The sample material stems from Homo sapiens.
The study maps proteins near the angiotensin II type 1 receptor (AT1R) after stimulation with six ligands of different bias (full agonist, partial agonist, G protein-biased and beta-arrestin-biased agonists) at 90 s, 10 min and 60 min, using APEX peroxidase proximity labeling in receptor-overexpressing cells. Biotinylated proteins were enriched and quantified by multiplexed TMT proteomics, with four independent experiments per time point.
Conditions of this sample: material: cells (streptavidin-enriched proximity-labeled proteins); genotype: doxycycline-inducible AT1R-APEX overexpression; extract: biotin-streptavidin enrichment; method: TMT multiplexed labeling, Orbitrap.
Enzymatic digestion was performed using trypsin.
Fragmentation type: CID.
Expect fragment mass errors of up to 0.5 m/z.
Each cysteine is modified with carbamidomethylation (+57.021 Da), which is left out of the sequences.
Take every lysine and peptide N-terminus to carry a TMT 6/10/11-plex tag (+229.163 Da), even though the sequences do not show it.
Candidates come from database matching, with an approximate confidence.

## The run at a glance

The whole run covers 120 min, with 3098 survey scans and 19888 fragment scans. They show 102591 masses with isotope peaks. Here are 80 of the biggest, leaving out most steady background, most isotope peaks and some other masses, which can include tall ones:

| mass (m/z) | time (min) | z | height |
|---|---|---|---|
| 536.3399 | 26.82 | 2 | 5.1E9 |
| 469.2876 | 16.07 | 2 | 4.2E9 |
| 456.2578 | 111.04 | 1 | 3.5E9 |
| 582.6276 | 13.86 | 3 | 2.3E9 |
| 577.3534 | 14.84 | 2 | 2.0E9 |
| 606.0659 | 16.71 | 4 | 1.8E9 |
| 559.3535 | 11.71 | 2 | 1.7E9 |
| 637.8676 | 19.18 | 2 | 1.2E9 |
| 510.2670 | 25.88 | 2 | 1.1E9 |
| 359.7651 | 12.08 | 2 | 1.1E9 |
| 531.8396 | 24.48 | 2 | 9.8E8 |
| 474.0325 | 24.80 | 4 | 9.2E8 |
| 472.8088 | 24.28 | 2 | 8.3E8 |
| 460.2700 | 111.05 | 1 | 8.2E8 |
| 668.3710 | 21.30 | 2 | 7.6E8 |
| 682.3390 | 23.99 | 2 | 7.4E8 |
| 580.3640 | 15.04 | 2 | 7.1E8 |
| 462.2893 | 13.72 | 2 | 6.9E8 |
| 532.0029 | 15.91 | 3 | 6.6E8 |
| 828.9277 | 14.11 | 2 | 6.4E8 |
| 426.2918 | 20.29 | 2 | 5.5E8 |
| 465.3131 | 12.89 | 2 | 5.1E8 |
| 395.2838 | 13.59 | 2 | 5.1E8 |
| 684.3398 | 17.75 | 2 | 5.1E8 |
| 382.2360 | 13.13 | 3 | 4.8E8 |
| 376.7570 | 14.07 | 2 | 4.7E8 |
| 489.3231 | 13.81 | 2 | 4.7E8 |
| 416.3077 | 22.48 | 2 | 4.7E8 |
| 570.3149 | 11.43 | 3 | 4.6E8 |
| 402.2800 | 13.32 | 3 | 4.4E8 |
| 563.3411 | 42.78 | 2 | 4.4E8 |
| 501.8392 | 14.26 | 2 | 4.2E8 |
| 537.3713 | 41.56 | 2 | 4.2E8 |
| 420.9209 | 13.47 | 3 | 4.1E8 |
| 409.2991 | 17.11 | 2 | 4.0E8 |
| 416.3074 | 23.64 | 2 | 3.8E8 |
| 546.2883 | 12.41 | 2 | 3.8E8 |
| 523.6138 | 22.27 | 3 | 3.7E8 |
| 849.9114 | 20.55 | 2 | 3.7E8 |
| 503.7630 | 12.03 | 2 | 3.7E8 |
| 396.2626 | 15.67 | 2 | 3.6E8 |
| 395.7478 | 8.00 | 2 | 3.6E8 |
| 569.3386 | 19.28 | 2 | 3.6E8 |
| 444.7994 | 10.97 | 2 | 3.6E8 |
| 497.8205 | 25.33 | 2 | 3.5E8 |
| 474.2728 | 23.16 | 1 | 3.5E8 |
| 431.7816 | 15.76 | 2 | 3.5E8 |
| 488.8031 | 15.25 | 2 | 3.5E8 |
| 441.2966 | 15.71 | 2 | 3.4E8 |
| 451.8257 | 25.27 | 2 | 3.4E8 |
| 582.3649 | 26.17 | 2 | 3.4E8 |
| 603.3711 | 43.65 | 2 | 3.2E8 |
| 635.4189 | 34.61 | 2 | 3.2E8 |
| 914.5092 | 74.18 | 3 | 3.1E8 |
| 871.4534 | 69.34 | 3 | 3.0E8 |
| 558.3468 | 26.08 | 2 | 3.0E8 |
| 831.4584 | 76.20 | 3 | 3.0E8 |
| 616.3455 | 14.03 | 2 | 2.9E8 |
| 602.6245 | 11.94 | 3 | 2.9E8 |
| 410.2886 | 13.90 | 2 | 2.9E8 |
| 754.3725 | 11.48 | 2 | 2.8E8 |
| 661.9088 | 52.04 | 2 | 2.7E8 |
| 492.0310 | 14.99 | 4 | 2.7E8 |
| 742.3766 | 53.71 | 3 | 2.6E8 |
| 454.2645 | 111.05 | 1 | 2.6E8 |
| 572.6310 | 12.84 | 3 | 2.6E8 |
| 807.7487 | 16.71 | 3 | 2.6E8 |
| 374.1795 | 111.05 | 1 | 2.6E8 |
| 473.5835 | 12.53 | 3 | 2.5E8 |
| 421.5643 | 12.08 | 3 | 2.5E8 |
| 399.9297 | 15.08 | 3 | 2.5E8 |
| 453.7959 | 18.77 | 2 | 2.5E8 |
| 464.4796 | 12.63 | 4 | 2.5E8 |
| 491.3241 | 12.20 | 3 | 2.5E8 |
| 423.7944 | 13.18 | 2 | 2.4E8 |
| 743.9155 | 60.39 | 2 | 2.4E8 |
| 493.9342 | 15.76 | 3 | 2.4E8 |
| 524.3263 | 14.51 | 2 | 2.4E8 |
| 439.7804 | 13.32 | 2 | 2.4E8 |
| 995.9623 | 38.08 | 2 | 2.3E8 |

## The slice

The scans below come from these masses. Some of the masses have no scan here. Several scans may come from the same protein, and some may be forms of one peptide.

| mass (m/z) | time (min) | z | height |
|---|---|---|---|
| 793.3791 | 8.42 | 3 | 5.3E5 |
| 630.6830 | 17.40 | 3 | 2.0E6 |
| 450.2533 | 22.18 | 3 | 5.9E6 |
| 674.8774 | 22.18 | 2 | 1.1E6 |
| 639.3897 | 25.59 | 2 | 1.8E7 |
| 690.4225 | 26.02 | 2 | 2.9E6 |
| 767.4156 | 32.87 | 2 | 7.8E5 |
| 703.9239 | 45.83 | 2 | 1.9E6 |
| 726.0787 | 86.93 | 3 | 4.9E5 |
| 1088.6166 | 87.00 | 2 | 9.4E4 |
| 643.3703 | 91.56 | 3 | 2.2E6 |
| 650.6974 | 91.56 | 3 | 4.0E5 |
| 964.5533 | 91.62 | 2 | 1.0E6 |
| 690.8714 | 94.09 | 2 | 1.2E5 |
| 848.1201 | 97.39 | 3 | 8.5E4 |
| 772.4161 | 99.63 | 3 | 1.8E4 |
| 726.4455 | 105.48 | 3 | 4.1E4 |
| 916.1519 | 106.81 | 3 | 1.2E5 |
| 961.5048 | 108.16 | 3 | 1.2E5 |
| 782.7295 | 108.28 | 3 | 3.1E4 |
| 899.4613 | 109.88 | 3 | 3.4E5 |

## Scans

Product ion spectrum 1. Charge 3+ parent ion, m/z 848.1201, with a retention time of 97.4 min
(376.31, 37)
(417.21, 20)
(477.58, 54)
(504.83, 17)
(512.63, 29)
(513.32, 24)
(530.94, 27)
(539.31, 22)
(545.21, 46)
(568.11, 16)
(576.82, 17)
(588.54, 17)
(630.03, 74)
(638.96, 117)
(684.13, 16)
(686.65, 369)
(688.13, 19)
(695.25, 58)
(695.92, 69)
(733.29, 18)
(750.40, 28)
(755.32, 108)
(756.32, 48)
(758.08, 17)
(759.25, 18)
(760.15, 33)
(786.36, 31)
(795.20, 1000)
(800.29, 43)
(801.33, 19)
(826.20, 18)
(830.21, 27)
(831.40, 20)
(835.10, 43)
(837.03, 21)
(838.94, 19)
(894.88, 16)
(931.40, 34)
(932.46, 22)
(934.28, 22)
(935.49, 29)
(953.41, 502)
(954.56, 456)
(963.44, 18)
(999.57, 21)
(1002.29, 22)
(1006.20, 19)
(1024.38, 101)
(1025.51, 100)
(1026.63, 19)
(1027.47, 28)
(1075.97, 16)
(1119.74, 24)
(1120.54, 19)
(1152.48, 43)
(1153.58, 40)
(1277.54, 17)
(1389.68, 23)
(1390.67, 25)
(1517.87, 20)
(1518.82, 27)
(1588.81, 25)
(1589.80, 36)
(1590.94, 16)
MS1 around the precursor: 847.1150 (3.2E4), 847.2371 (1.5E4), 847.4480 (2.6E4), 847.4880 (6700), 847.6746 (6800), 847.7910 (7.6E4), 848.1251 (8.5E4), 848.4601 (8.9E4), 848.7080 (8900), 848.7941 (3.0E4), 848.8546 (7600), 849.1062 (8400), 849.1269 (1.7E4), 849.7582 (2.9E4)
Proposed sequence: GLTWLMEDTLQ[Deamidated]APTPLQIER (doubtful, 30%)
From: 1-phosphatidylinositol 4,5-bisphosphate phosphodiesterase gamma-1 (PLCG1, P19174), if the peptide is right
What each peak is: 512.63 (y9++); 545.21 (y4+); 638.96 (b9++); 686.65 (b10-H2O++); 695.25 (b10++); 755.32 (y6+); 756.32 (y6+ iso1); 786.36 (b12-H2O++); 795.20 (b12++); 800.29 (b5+); 801.33 (b5+ iso1); 931.40 (b6+); 932.46 (b6+ iso1); 935.49 (y8-H2O+); 953.41 (y8+); 999.57 (b16++); 1024.38 (y9+); 1389.68 (b10+); 1589.80 (b12+); 1590.94 (b12+ iso1)

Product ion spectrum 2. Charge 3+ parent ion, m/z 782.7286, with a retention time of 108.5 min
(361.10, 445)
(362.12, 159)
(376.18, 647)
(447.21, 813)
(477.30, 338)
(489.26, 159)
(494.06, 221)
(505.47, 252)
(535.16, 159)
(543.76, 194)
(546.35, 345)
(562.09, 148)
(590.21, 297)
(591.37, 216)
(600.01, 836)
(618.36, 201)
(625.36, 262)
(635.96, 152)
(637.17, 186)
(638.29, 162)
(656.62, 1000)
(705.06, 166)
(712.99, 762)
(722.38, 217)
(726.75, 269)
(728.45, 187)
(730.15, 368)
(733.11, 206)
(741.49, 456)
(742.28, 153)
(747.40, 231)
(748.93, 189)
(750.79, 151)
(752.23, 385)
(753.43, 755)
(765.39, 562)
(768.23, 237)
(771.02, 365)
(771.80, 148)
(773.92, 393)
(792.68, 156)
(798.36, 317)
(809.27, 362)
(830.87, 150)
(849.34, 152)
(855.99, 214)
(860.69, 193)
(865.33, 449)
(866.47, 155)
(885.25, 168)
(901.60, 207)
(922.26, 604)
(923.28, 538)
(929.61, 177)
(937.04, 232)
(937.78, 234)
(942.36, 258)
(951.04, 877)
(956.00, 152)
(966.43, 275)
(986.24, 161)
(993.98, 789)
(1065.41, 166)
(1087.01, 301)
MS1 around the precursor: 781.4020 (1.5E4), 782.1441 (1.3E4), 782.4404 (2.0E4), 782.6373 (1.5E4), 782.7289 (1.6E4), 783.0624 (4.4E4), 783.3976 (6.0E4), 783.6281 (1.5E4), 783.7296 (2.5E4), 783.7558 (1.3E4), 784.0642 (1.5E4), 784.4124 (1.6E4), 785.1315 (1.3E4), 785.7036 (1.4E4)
Proposed sequence: AYMMDDLELIGLDYLWR (fairly confident, 90%)
From: Ubiquitin carboxyl-terminal hydrolase 9X (USP9X, Q93008)
What each peak is: 361.10 (y2+); 362.12 (y2+ iso1); 600.01 (b8++); 637.17 (y4+); 656.62 (b9++); 712.99 (b10++); 741.49 (b11++); 752.23 (y5+); 753.43 (y12++); 798.36 (b12++); 865.33 (y6+); 866.47 (y6+ iso1); 922.26 (y7+); 937.04 (b14++); 942.36 (y15++); 993.98 (b15++); 1087.01 (b16++)

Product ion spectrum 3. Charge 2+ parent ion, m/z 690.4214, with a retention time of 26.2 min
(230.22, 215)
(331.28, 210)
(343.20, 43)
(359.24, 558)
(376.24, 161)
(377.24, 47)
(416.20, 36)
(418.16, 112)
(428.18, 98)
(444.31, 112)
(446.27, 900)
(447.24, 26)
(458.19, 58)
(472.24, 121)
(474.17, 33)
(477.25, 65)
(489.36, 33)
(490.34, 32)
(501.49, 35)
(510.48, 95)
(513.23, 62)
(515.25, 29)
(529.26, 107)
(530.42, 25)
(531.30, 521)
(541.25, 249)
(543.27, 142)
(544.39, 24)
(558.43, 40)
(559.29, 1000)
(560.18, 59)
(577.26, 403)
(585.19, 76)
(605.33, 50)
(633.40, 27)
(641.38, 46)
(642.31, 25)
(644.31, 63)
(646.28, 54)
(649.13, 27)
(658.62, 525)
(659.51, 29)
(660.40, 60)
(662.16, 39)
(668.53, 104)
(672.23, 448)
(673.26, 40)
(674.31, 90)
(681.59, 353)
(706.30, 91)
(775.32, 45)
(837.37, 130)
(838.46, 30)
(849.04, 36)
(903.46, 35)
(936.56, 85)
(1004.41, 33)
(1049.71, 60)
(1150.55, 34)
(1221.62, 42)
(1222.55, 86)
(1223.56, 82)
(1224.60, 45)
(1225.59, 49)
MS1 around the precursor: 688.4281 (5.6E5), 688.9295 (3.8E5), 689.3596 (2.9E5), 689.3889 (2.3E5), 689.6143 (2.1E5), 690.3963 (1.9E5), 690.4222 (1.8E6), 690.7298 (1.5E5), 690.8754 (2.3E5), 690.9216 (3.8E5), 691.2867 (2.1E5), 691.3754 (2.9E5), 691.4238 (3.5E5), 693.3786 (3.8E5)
Proposed sequence: TLVMTQTK (confident, 99%)
From: Kinesin-like protein KIF14 (KIF14, Q15058)
What each peak is: 331.28 (b1+); 359.24 (y1-NH3+); 376.24 (y1+); 377.24 (y1+ iso1); 416.20 (a2+); 444.31 (b2+); 477.25 (y2+); 515.25 (a3+); 543.27 (b3+); 544.39 (b3+ iso1); 605.33 (y3+); 674.31 (b4+); 681.59 (precursor-H2O++); 706.30 (y4+); 775.32 (b5+); 837.37 (y5+); 838.46 (y5+ iso1); 903.46 (b6+); 936.56 (y6+); 1004.41 (b7+); 1049.71 (y7+)

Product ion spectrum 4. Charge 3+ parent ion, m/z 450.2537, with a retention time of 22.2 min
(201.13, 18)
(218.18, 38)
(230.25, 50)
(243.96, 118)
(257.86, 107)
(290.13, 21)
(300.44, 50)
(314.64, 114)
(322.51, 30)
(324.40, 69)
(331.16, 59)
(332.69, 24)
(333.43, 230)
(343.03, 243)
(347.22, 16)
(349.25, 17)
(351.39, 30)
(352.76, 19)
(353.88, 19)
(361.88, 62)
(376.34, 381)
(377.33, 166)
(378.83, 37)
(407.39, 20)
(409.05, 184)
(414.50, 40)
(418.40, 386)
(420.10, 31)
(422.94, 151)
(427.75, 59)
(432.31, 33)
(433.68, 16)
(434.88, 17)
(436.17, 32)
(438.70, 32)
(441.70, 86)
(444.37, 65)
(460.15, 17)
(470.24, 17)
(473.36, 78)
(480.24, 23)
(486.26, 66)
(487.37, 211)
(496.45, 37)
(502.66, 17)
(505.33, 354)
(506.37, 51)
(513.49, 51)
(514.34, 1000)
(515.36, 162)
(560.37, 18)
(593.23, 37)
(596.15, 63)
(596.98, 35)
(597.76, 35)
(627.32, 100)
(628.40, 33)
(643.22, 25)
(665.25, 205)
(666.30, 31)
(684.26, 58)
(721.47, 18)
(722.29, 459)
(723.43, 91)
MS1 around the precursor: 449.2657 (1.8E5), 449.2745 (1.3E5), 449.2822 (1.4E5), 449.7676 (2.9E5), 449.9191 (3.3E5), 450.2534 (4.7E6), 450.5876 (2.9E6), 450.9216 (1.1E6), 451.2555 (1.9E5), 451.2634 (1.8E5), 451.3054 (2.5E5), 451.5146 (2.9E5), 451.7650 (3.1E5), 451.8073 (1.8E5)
Proposed sequence: FHIGCEK (confident, 99%)
From: Ubiquitin carboxyl-terminal hydrolase 9X (USP9X, Q93008)
What each peak is: 257.86 (b2++); 314.64 (b3++); 333.43 (y3++); 343.03 (b4++); 361.88 (y4++); 376.34 (y1+); 418.40 (y5++); 422.94 (b5++); 505.33 (y2+); 506.37 (y2+ iso1); 514.34 (b2+); 515.36 (b2+ iso1); 627.32 (b3+); 628.40 (b3+ iso1); 665.25 (y3+); 666.30 (y3+ iso1); 722.29 (y4+); 723.43 (y4+ iso1)

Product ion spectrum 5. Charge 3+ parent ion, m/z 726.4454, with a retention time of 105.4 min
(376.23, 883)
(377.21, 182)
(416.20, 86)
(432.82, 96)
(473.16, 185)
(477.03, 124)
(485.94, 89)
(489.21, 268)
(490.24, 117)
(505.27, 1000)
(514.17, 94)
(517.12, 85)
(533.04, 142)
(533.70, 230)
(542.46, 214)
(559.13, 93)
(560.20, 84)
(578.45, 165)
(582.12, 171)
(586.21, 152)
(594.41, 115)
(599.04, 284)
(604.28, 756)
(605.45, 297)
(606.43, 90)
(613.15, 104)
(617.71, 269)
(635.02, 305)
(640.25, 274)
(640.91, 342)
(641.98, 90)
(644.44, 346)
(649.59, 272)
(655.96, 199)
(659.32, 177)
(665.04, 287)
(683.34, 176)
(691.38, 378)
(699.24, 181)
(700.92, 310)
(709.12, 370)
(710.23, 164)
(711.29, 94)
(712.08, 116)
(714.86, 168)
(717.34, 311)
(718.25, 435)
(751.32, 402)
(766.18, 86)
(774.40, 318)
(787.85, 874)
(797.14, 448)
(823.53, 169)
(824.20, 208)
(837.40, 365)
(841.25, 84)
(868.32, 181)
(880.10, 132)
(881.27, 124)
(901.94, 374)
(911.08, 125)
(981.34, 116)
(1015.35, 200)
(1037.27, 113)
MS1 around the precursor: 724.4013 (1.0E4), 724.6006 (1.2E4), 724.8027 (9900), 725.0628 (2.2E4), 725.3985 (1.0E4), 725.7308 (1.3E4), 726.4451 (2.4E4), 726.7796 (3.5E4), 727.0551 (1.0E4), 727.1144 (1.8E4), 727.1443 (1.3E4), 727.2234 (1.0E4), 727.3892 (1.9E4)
Proposed sequence: AVIEVQTLITYIDLK (confident, 99%)
From: BAG family molecular chaperone regulator 5 (BAG5, Q9UL15)
What each peak is: 376.23 (y1+); 377.21 (y1+ iso1); 485.94 (b7++); 489.21 (y2+); 490.24 (y2+ iso1); 542.46 (b8++); 599.04 (b9++); 604.28 (y3+); 605.45 (y3+ iso1); 649.59 (b10++); 717.34 (y4+); 787.85 (b12++); 901.94 (b14++); 981.34 (y6+)

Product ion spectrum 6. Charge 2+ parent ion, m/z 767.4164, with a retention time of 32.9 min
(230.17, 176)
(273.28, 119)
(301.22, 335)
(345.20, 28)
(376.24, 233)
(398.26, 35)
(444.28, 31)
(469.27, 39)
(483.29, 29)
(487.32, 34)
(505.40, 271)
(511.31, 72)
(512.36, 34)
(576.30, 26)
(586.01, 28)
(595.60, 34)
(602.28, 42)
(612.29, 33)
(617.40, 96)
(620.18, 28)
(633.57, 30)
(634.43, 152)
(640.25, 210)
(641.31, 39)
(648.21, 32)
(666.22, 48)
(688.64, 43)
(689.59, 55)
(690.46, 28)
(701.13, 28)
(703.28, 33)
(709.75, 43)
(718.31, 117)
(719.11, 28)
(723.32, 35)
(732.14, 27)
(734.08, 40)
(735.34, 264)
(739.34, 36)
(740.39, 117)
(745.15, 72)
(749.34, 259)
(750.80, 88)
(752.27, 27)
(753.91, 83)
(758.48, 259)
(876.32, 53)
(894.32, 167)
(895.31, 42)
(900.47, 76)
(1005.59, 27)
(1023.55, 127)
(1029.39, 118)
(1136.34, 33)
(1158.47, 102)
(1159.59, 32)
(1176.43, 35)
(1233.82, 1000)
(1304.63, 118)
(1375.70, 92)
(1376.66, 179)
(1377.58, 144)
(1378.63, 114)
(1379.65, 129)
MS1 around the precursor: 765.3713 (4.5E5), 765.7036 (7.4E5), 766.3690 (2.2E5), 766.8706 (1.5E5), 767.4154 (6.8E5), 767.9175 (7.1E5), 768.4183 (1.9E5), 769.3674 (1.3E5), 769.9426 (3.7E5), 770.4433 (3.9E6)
Proposed sequence: APIEEMEEK (confident, 99%)
From: Protein phosphatase 1 regulatory inhibitor subunit 16B (PPP1R16B, Q96T49)
What each peak is: 273.28 (a1+); 301.22 (b1+); 376.24 (y1+); 398.26 (b2+); 483.29 (a3+); 487.32 (y2-H2O+); 505.40 (y2+); 511.31 (b3+); 612.29 (a4+); 617.40 (y8++ or y3-NH3+); 634.43 (y3+); 640.25 (b4+); 641.31 (b4+ iso1); 758.48 (precursor-H2O++); 876.32 (y5-H2O+); 894.32 (y5+); 895.31 (y5+ iso1); 900.47 (b6+); 1005.59 (y6-H2O+); 1023.55 (y6+); 1029.39 (b7+); 1158.47 (b8+); 1159.59 (b8+ iso1); 1233.82 (y8+)

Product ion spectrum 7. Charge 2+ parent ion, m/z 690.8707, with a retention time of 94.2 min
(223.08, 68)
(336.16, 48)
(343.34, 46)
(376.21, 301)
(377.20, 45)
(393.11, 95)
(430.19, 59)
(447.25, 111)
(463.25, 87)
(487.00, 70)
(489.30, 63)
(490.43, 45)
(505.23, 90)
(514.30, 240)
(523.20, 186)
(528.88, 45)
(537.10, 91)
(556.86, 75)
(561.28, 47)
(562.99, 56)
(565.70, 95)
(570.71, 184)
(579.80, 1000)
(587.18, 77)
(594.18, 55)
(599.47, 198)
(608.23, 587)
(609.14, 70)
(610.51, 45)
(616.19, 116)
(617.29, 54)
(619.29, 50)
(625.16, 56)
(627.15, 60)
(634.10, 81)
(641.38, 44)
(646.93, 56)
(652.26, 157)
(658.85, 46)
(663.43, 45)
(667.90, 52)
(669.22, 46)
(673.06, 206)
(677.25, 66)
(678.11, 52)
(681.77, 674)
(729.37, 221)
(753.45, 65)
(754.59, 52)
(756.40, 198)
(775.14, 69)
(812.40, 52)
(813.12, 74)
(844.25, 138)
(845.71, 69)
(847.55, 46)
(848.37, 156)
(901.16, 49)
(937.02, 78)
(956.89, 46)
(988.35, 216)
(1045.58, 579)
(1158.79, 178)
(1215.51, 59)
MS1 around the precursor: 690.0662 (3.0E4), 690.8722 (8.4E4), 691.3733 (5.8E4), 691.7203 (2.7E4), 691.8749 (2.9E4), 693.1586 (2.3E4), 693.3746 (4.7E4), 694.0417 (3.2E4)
Proposed sequence: LSWLDGSGLGF (confident, 99%)
From: Methylosome subunit pICln (CLNS1A, P54105)
What each peak is: 223.08 (y2+); 336.16 (y3+); 343.34 (b1+); 393.11 (y4+); 430.19 (b2+); 537.10 (y6+); 616.19 (b3+); 617.29 (b3+ iso1); 634.10 (y7-H2O+); 652.26 (y7+); 681.77 (precursor-H2O++); 729.37 (b4+); 844.25 (b5+); 988.35 (b7+); 1045.58 (b8+); 1215.51 (b10+)

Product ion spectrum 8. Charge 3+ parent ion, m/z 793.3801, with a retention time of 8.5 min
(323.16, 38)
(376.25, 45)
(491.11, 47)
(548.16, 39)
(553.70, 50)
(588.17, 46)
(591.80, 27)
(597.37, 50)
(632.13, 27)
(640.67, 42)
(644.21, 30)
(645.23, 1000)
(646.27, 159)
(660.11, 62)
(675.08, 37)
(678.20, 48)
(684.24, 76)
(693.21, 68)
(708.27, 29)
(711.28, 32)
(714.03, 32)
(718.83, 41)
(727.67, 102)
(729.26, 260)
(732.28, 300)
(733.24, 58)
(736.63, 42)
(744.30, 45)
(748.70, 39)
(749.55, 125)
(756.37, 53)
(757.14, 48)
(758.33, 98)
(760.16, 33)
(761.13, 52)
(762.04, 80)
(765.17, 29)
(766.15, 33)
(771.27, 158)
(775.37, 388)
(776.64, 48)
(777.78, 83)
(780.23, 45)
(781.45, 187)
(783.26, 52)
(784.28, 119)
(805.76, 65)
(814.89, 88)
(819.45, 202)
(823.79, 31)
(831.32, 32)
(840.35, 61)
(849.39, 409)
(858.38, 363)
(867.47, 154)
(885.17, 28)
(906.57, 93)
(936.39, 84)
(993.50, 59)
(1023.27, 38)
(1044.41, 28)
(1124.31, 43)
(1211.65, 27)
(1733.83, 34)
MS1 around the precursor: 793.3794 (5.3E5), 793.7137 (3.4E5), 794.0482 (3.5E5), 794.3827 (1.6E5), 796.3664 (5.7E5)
Proposed sequence: DSGSSSVSSTSSSSSSSPGDK (confident, 99%)
From: Zinc finger protein 703 (ZNF703, Q9H7S9)
What each peak is: 376.25 (y1+); 491.11 (y2+); 553.70 (b10-H2O++); 597.37 (b11-H2O++); 645.23 (y4+); 646.27 (y4+ iso1); 678.20 (y12++); 684.24 (b13-H2O++); 693.21 (b13++); 727.67 (b14-H2O++); 732.28 (y5+); 733.24 (y5+ iso1); 756.37 (y14-H2O++); 771.27 (b15-H2O++); 780.23 (b15++); 814.89 (y15++ or b16-H2O++); 819.45 (y6+); 823.79 (b16++); 831.32 (b7-H2O+); 849.39 (b7+); 858.38 (y16++); 867.47 (b17++); 906.57 (y7+); 936.39 (b8+); 993.50 (y8+); 1023.27 (b9+); 1124.31 (b10+); 1211.65 (b11+); 1733.83 (b17+)

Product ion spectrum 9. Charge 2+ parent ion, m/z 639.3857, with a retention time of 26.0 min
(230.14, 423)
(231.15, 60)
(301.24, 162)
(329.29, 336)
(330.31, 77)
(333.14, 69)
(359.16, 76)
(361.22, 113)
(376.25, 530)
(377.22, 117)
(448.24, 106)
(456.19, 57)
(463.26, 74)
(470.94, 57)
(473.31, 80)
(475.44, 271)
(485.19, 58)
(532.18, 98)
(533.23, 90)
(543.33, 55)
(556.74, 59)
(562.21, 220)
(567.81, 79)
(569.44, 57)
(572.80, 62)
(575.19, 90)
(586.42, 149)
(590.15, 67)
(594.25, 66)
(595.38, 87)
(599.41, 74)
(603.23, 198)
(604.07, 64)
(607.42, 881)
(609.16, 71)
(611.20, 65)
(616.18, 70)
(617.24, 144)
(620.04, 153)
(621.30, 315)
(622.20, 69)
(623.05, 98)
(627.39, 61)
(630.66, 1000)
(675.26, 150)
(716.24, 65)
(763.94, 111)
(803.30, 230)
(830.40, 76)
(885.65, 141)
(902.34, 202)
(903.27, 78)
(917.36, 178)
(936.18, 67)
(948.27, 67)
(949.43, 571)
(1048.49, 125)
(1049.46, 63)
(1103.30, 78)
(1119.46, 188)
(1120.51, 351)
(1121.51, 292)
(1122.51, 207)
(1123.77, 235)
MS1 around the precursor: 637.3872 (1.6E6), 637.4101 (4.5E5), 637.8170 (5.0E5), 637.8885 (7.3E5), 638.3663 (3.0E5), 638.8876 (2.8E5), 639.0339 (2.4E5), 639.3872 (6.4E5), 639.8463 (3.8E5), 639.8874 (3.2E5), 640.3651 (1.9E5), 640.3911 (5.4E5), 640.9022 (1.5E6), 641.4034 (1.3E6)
Proposed sequence: MSNLQVK (confident, 98%)
From: Kinesin-like protein KIF14 (KIF14, Q15058)
What each peak is: 333.14 (a1+); 359.16 (y1-NH3+); 361.22 (b1+); 376.25 (y1+); 377.22 (y1+ iso1); 448.24 (b2+); 475.44 (y2+); 562.21 (b3+); 603.23 (y3+); 604.07 (y3+ iso1); 630.66 (precursor-H2O++); 675.26 (b4+); 716.24 (y4+); 803.30 (b5+); 830.40 (y5+); 902.34 (b6+); 903.27 (b6+ iso1); 917.36 (y6+)

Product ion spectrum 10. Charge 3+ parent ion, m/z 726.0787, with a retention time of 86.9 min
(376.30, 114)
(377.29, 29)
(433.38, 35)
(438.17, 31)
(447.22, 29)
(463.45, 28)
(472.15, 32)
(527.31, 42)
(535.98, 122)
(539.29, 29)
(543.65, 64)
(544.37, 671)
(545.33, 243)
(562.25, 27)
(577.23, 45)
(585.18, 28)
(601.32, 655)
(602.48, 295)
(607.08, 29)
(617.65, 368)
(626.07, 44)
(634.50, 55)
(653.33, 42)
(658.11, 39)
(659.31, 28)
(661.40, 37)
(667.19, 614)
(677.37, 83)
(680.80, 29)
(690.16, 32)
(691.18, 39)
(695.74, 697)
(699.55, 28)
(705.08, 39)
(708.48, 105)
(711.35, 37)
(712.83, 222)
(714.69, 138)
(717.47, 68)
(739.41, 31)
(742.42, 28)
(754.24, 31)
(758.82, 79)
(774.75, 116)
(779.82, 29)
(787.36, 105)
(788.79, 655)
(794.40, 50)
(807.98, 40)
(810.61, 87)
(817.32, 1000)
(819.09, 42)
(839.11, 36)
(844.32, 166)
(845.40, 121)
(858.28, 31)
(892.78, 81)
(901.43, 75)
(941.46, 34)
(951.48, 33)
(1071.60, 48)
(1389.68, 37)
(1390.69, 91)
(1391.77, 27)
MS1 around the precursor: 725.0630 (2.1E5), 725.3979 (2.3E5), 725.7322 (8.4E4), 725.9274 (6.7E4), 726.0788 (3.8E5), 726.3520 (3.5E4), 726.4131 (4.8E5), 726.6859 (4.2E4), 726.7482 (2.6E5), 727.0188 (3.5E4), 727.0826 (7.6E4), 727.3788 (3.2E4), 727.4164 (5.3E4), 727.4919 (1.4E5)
Proposed sequence: SPLPVAFEYVGWGPAK (confident, 99%)
From: Cationic amino acid transporter 2 (SLC7A2, P52569)
What each peak is: 376.30 (y1+); 377.29 (y1+ iso1); 447.22 (y2+); 535.98 (b8++); 544.37 (y3+); 545.33 (y3+ iso1); 601.32 (y4+); 602.48 (y4+ iso1); 617.65 (b9++); 667.19 (b10++); 695.74 (b11++); 787.36 (y5+); 788.79 (b12++); 794.40 (b6+); 817.32 (b13++); 844.32 (y6+); 941.46 (b7+); 1389.68 (b11+)

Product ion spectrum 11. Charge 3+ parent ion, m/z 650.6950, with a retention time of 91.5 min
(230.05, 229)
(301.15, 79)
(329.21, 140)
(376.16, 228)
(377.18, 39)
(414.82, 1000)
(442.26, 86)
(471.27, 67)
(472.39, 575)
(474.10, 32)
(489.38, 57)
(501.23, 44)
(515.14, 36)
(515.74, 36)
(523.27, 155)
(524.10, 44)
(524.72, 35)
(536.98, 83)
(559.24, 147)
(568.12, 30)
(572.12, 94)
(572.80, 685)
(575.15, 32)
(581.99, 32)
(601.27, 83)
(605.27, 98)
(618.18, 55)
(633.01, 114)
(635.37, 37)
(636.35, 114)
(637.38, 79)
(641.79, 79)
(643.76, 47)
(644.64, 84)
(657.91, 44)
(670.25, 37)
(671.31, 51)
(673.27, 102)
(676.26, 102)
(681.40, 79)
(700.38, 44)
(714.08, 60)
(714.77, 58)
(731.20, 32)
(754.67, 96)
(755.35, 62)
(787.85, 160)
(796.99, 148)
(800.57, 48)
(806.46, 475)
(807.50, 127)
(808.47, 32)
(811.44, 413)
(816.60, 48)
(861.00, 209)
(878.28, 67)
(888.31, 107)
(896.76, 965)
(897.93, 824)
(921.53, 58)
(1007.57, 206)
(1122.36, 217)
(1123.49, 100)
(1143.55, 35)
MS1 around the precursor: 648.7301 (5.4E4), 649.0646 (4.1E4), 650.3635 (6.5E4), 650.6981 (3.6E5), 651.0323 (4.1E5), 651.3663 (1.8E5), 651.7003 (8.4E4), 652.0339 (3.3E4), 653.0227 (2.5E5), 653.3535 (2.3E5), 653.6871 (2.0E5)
Proposed sequence: VIYAMAEDGLLFK plus a sodium ion in place of a proton (+21.982 Da), site not determined (fairly confident, 90%)
From: Cationic amino acid transporter 2 (SLC7A2, P52569) (or a close relative)
What each peak is: 301.15 (a1+); 329.21 (b1+); 376.16 (y1+); 377.18 (y1+ iso1); 442.26 (b2+); 472.39 (y6++); 523.27 (y2+); 524.10 (y2+ iso1); 536.98 (y7++); 572.12 (y8++); 601.27 (b9++); 605.27 (b3+); 636.35 (y3+); 644.64 (precursor-H2O+++); 657.91 (b10++); 673.27 (y10++); 676.26 (b4+); 754.67 (y11++); 787.85 (b12++); 806.46 (y5+); 807.50 (y5+ iso1); 811.44 (y12++); 1007.57 (b7+); 1143.55 (y8+)

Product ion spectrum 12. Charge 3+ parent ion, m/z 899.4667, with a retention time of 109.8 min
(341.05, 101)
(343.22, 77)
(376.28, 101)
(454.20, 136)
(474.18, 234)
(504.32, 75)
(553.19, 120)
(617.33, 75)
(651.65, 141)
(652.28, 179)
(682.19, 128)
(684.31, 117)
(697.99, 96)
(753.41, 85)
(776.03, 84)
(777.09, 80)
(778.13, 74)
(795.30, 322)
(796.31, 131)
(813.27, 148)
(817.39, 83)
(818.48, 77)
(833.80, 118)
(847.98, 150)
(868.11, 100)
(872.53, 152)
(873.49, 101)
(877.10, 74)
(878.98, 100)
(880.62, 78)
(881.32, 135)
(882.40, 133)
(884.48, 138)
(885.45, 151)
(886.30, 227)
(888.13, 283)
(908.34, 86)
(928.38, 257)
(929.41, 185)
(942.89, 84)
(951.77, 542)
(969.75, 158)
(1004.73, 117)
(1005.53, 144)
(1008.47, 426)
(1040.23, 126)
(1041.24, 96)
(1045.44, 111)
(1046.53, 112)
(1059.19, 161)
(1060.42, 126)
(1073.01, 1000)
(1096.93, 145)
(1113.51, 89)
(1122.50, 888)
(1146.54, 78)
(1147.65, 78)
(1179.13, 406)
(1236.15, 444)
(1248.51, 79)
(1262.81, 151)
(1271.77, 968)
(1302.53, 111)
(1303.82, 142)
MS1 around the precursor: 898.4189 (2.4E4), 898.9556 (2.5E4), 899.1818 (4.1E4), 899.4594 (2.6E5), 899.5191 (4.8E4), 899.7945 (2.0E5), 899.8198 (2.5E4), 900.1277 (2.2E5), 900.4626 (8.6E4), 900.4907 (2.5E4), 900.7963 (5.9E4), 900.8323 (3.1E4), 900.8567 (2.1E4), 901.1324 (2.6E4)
Proposed sequence: IMPLEDMNEFTTHILEVINAH (fairly confident, 90%)
From: Replication protein A 32 kDa subunit (RPA2, P15927)
What each peak is: 341.05 (y3+); 343.22 (b1+); 454.20 (y4+); 474.18 (b2+); 553.19 (y5+); 682.19 (y6+); 684.31 (b4+); 697.99 (y12++); 753.41 (y13-H2O++); 776.03 (b11++); 795.30 (y7+); 796.31 (y7+ iso1); 813.27 (b5+); 817.39 (b12-H2O++); 908.34 (y8+); 928.38 (b6+); 929.41 (b6+ iso1); 951.77 (b14++); 1008.47 (b15++); 1045.44 (y9+); 1073.01 (b16++); 1122.50 (b17++); 1146.54 (y10+); 1302.53 (b9+)

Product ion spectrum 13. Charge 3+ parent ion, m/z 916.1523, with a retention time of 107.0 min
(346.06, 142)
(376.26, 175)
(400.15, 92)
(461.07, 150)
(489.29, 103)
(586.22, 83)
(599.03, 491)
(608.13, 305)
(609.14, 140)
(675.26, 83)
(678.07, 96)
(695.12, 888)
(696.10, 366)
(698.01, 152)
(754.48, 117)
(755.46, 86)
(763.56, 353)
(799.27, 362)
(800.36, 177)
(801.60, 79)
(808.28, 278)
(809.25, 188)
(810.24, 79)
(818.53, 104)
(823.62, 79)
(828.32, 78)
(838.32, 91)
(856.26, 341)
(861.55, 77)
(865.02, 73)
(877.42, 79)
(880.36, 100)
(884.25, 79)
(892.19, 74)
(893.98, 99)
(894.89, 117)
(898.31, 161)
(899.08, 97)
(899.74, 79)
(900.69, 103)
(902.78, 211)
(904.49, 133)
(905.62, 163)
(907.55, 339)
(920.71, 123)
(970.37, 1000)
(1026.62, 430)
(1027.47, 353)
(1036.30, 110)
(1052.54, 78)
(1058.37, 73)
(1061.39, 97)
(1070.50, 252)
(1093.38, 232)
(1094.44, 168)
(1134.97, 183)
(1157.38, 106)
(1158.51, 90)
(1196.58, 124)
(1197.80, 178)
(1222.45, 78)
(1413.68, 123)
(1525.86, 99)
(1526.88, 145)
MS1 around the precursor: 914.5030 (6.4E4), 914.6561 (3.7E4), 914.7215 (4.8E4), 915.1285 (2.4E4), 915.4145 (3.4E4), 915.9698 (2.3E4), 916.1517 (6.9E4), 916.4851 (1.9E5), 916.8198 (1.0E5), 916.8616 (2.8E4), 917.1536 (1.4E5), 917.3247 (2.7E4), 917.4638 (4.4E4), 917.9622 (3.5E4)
Proposed sequence: AVWNVLGNLSEIQGEVLSFDGNR (confident, 99%)
From: BAG family molecular chaperone regulator 5 (BAG5, Q9UL15)
What each peak is: 346.06 (y3+); 400.15 (b2+); 461.07 (y4+); 586.22 (b3+); 608.13 (y5+); 609.14 (y5+ iso1); 678.07 (y6-NH3+); 695.12 (y6+); 696.10 (y6+ iso1); 754.48 (b12-H2O++); 763.56 (b12++); 799.27 (b5+); 800.36 (b5+ iso1); 808.28 (y7+); 809.25 (y7+ iso1); 818.53 (b13-H2O++); 856.26 (b14++); 880.36 (y16-H2O++); 920.71 (b15++); 970.37 (b16++); 1026.62 (b17++); 1036.30 (y9+); 1070.50 (b18++); 1093.38 (y10+); 1094.44 (y10+ iso1); 1196.58 (b9+); 1525.86 (b12+)

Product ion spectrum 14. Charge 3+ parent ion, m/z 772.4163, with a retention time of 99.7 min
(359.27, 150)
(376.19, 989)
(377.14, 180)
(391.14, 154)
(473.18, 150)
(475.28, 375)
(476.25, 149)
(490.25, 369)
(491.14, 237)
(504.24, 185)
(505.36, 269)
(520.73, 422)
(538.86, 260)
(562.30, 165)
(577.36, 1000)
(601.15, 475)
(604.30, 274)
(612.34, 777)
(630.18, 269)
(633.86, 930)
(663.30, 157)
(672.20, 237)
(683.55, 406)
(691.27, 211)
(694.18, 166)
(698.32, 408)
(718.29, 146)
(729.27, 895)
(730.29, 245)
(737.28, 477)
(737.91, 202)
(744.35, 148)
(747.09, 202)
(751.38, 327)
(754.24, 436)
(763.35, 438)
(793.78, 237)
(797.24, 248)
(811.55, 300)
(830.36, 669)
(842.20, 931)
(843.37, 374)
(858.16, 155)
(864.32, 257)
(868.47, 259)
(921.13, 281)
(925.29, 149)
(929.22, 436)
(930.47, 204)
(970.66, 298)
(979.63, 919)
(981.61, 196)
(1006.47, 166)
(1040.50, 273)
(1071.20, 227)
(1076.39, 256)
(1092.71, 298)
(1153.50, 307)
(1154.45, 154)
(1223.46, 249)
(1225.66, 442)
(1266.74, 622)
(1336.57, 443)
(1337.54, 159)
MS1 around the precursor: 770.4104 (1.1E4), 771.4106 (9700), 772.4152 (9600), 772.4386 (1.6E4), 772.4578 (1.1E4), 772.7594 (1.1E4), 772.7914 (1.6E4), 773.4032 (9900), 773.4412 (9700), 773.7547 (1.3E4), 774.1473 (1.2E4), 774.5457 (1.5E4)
Proposed sequence: QQDAQEFFLHLVNLVER (confident, 99%)
From: Ubiquitin carboxyl-terminal hydrolase 13 (USP13, Q92995)
What each peak is: 490.25 (y8++); 601.15 (b3+); 612.34 (b8++); 630.18 (y5+); 672.20 (b4+); 694.18 (y11++); 729.27 (y6+); 730.29 (y6+ iso1); 737.28 (b10++); 793.78 (b11++); 842.20 (y7+); 858.16 (y14++); 929.22 (b6+); 979.63 (y16++); 1006.47 (b15++); 1071.20 (b16++); 1076.39 (b7+); 1092.71 (y9+); 1223.46 (b8+); 1336.57 (b9+); 1337.54 (b9+ iso1)

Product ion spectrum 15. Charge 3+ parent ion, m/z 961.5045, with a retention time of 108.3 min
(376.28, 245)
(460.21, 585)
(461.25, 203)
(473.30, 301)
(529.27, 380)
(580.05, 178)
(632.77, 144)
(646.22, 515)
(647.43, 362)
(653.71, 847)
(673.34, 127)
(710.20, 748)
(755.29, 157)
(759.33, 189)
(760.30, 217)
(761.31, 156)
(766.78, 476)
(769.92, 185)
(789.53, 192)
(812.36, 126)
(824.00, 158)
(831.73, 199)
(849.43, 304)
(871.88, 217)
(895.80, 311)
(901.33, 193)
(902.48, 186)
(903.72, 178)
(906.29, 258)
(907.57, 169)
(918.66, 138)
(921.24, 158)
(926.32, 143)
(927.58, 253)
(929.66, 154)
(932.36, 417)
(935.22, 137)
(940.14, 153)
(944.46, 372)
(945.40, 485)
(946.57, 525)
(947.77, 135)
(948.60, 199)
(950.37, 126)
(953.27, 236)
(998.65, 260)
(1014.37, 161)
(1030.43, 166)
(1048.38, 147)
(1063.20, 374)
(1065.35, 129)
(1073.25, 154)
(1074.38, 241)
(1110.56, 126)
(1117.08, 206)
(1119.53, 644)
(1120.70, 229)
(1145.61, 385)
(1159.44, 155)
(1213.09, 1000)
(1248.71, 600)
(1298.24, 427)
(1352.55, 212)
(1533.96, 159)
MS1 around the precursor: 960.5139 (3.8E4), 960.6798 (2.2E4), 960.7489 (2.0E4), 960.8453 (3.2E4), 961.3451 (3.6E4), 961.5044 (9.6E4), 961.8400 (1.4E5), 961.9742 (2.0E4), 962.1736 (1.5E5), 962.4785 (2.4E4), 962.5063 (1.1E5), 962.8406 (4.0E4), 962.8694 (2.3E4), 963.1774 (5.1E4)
Proposed sequence: VSLPEFQQFLLDYQGELWAVDR (fairly confident, 90%)
From: 1-phosphatidylinositol 4,5-bisphosphate phosphodiesterase gamma-1 (PLCG1, P19174)
What each peak is: 460.21 (y4+); 461.25 (y4+ iso1); 473.30 (y8++); 529.27 (b3+); 646.22 (y5+); 755.29 (b5+); 759.33 (y6+); 766.78 (b11++); 789.53 (y13++); 824.00 (b12++); 945.40 (y8+); 1030.43 (b7+); 1073.25 (y9+); 1119.53 (b17++)

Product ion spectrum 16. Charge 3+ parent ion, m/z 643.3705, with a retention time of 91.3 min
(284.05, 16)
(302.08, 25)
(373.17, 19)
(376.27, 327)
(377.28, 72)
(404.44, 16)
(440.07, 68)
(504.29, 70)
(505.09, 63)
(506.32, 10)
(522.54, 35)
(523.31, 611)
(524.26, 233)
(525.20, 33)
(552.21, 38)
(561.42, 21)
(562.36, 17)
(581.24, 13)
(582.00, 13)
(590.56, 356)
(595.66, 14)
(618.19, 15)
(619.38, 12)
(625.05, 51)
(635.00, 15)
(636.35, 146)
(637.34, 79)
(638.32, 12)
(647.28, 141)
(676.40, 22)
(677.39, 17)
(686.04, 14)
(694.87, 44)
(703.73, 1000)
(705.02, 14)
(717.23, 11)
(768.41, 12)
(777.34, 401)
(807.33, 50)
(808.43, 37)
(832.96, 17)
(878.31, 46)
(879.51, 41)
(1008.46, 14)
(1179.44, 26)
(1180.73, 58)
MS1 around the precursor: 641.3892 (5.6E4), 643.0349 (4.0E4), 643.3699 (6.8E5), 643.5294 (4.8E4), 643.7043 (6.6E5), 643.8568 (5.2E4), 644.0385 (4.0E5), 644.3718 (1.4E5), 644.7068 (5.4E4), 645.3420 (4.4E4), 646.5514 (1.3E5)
Compared with scan 11, this peptide measures about 21.97 Da lighter. Recurring here: that scan's b4+, y1+, y2+ and y3+. Shifted by that mass, divided by the ion's charge: that scan's b9++ to 590.56, b10++ to 647.28, b12++ to 777.34, y8++ to 561.42.
Proposed sequence: VIYAMAEDGLLFK (confident, 99%)
From: Cationic amino acid transporter 2 (SLC7A2, P52569) (or a close relative)
What each peak is: 376.27 (y1+); 377.28 (y1+ iso1); 504.29 (b7++); 523.31 (y2+); 524.26 (y2+ iso1); 552.21 (y8-H2O++); 561.42 (y8++); 590.56 (b9++); 636.35 (y3+); 637.34 (y3+ iso1); 647.28 (b10++); 676.40 (b4+); 703.73 (b11++); 777.34 (b12++); 807.33 (b5+); 878.31 (b6+); 1179.44 (b9+)

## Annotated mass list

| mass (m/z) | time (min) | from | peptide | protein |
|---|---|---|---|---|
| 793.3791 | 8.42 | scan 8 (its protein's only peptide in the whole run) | DSGSSSVSSTSSSSSSSPGDK | ZNF703 (rests on one peptide) |
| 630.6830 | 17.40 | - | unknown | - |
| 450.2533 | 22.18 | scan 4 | FHIGCEK | USP9X |
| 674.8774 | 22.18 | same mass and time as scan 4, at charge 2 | FHIGCEK | USP9X |
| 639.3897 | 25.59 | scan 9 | MSNLQVK | KIF14 |
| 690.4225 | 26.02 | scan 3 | TLVMTQTK | KIF14 |
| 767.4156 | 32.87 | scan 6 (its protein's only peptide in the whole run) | APIEEMEEK | PPP1R16B (rests on one peptide) |
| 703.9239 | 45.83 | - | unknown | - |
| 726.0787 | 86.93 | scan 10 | SPLPVAFEYVGWGPAK | SLC7A2 |
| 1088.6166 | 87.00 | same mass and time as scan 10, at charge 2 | SPLPVAFEYVGWGPAK | SLC7A2 |
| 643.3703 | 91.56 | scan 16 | VIYAMAEDGLLFK | SLC7A2 (or a close relative) |
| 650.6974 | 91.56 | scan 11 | VIYAMAEDGLLFK and a sodium ion in place of a proton (+21.982 Da), position not fixed by the fragments | SLC7A2 (or a close relative) |
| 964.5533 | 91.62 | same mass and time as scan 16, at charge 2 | VIYAMAEDGLLFK | SLC7A2 (or a close relative) |
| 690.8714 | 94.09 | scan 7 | LSWLDGSGLGF | CLNS1A |
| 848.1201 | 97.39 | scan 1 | GLTWLMEDTLQ[Deamidated]APTPLQIER (only a guess) | PLCG1, if the peptide is right |
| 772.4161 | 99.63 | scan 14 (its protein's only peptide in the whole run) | QQDAQEFFLHLVNLVER | USP13 (rests on one peptide) |
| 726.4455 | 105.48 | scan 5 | AVIEVQTLITYIDLK | BAG5 |
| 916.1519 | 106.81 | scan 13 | AVWNVLGNLSEIQGEVLSFDGNR | BAG5 |
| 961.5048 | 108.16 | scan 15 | VSLPEFQQFLLDYQGELWAVDR | PLCG1 |
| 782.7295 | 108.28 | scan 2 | AYMMDDLELIGLDYLWR | USP9X |
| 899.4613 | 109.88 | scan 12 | IMPLEDMNEFTTHILEVINAH | RPA2 |

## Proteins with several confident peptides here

- Scans 2 and 4: 2 peptides of Ubiquitin carboxyl-terminal hydrolase 9X (USP9X, Q93008). These scans cover residues 760-776 and 1447-1453 of its 2554 residues.
- Scans 3 and 9: 2 peptides of Kinesin-like protein KIF14 (KIF14, Q15058). These scans cover residues 308-314 and 575-582 of its 1648 residues.
- Scans 5 and 13: 2 peptides of BAG family molecular chaperone regulator 5 (BAG5, Q9UL15). These scans cover residues 335-349 and 368-390 of its 447 residues.
- Scans 10, 11 and 16: 2 peptides of Cationic amino acid transporter 2 (SLC7A2, P52569). These scans cover residues 323-338 and 363-375 of its 658 residues. 1 of the peptides could also come from a close relative.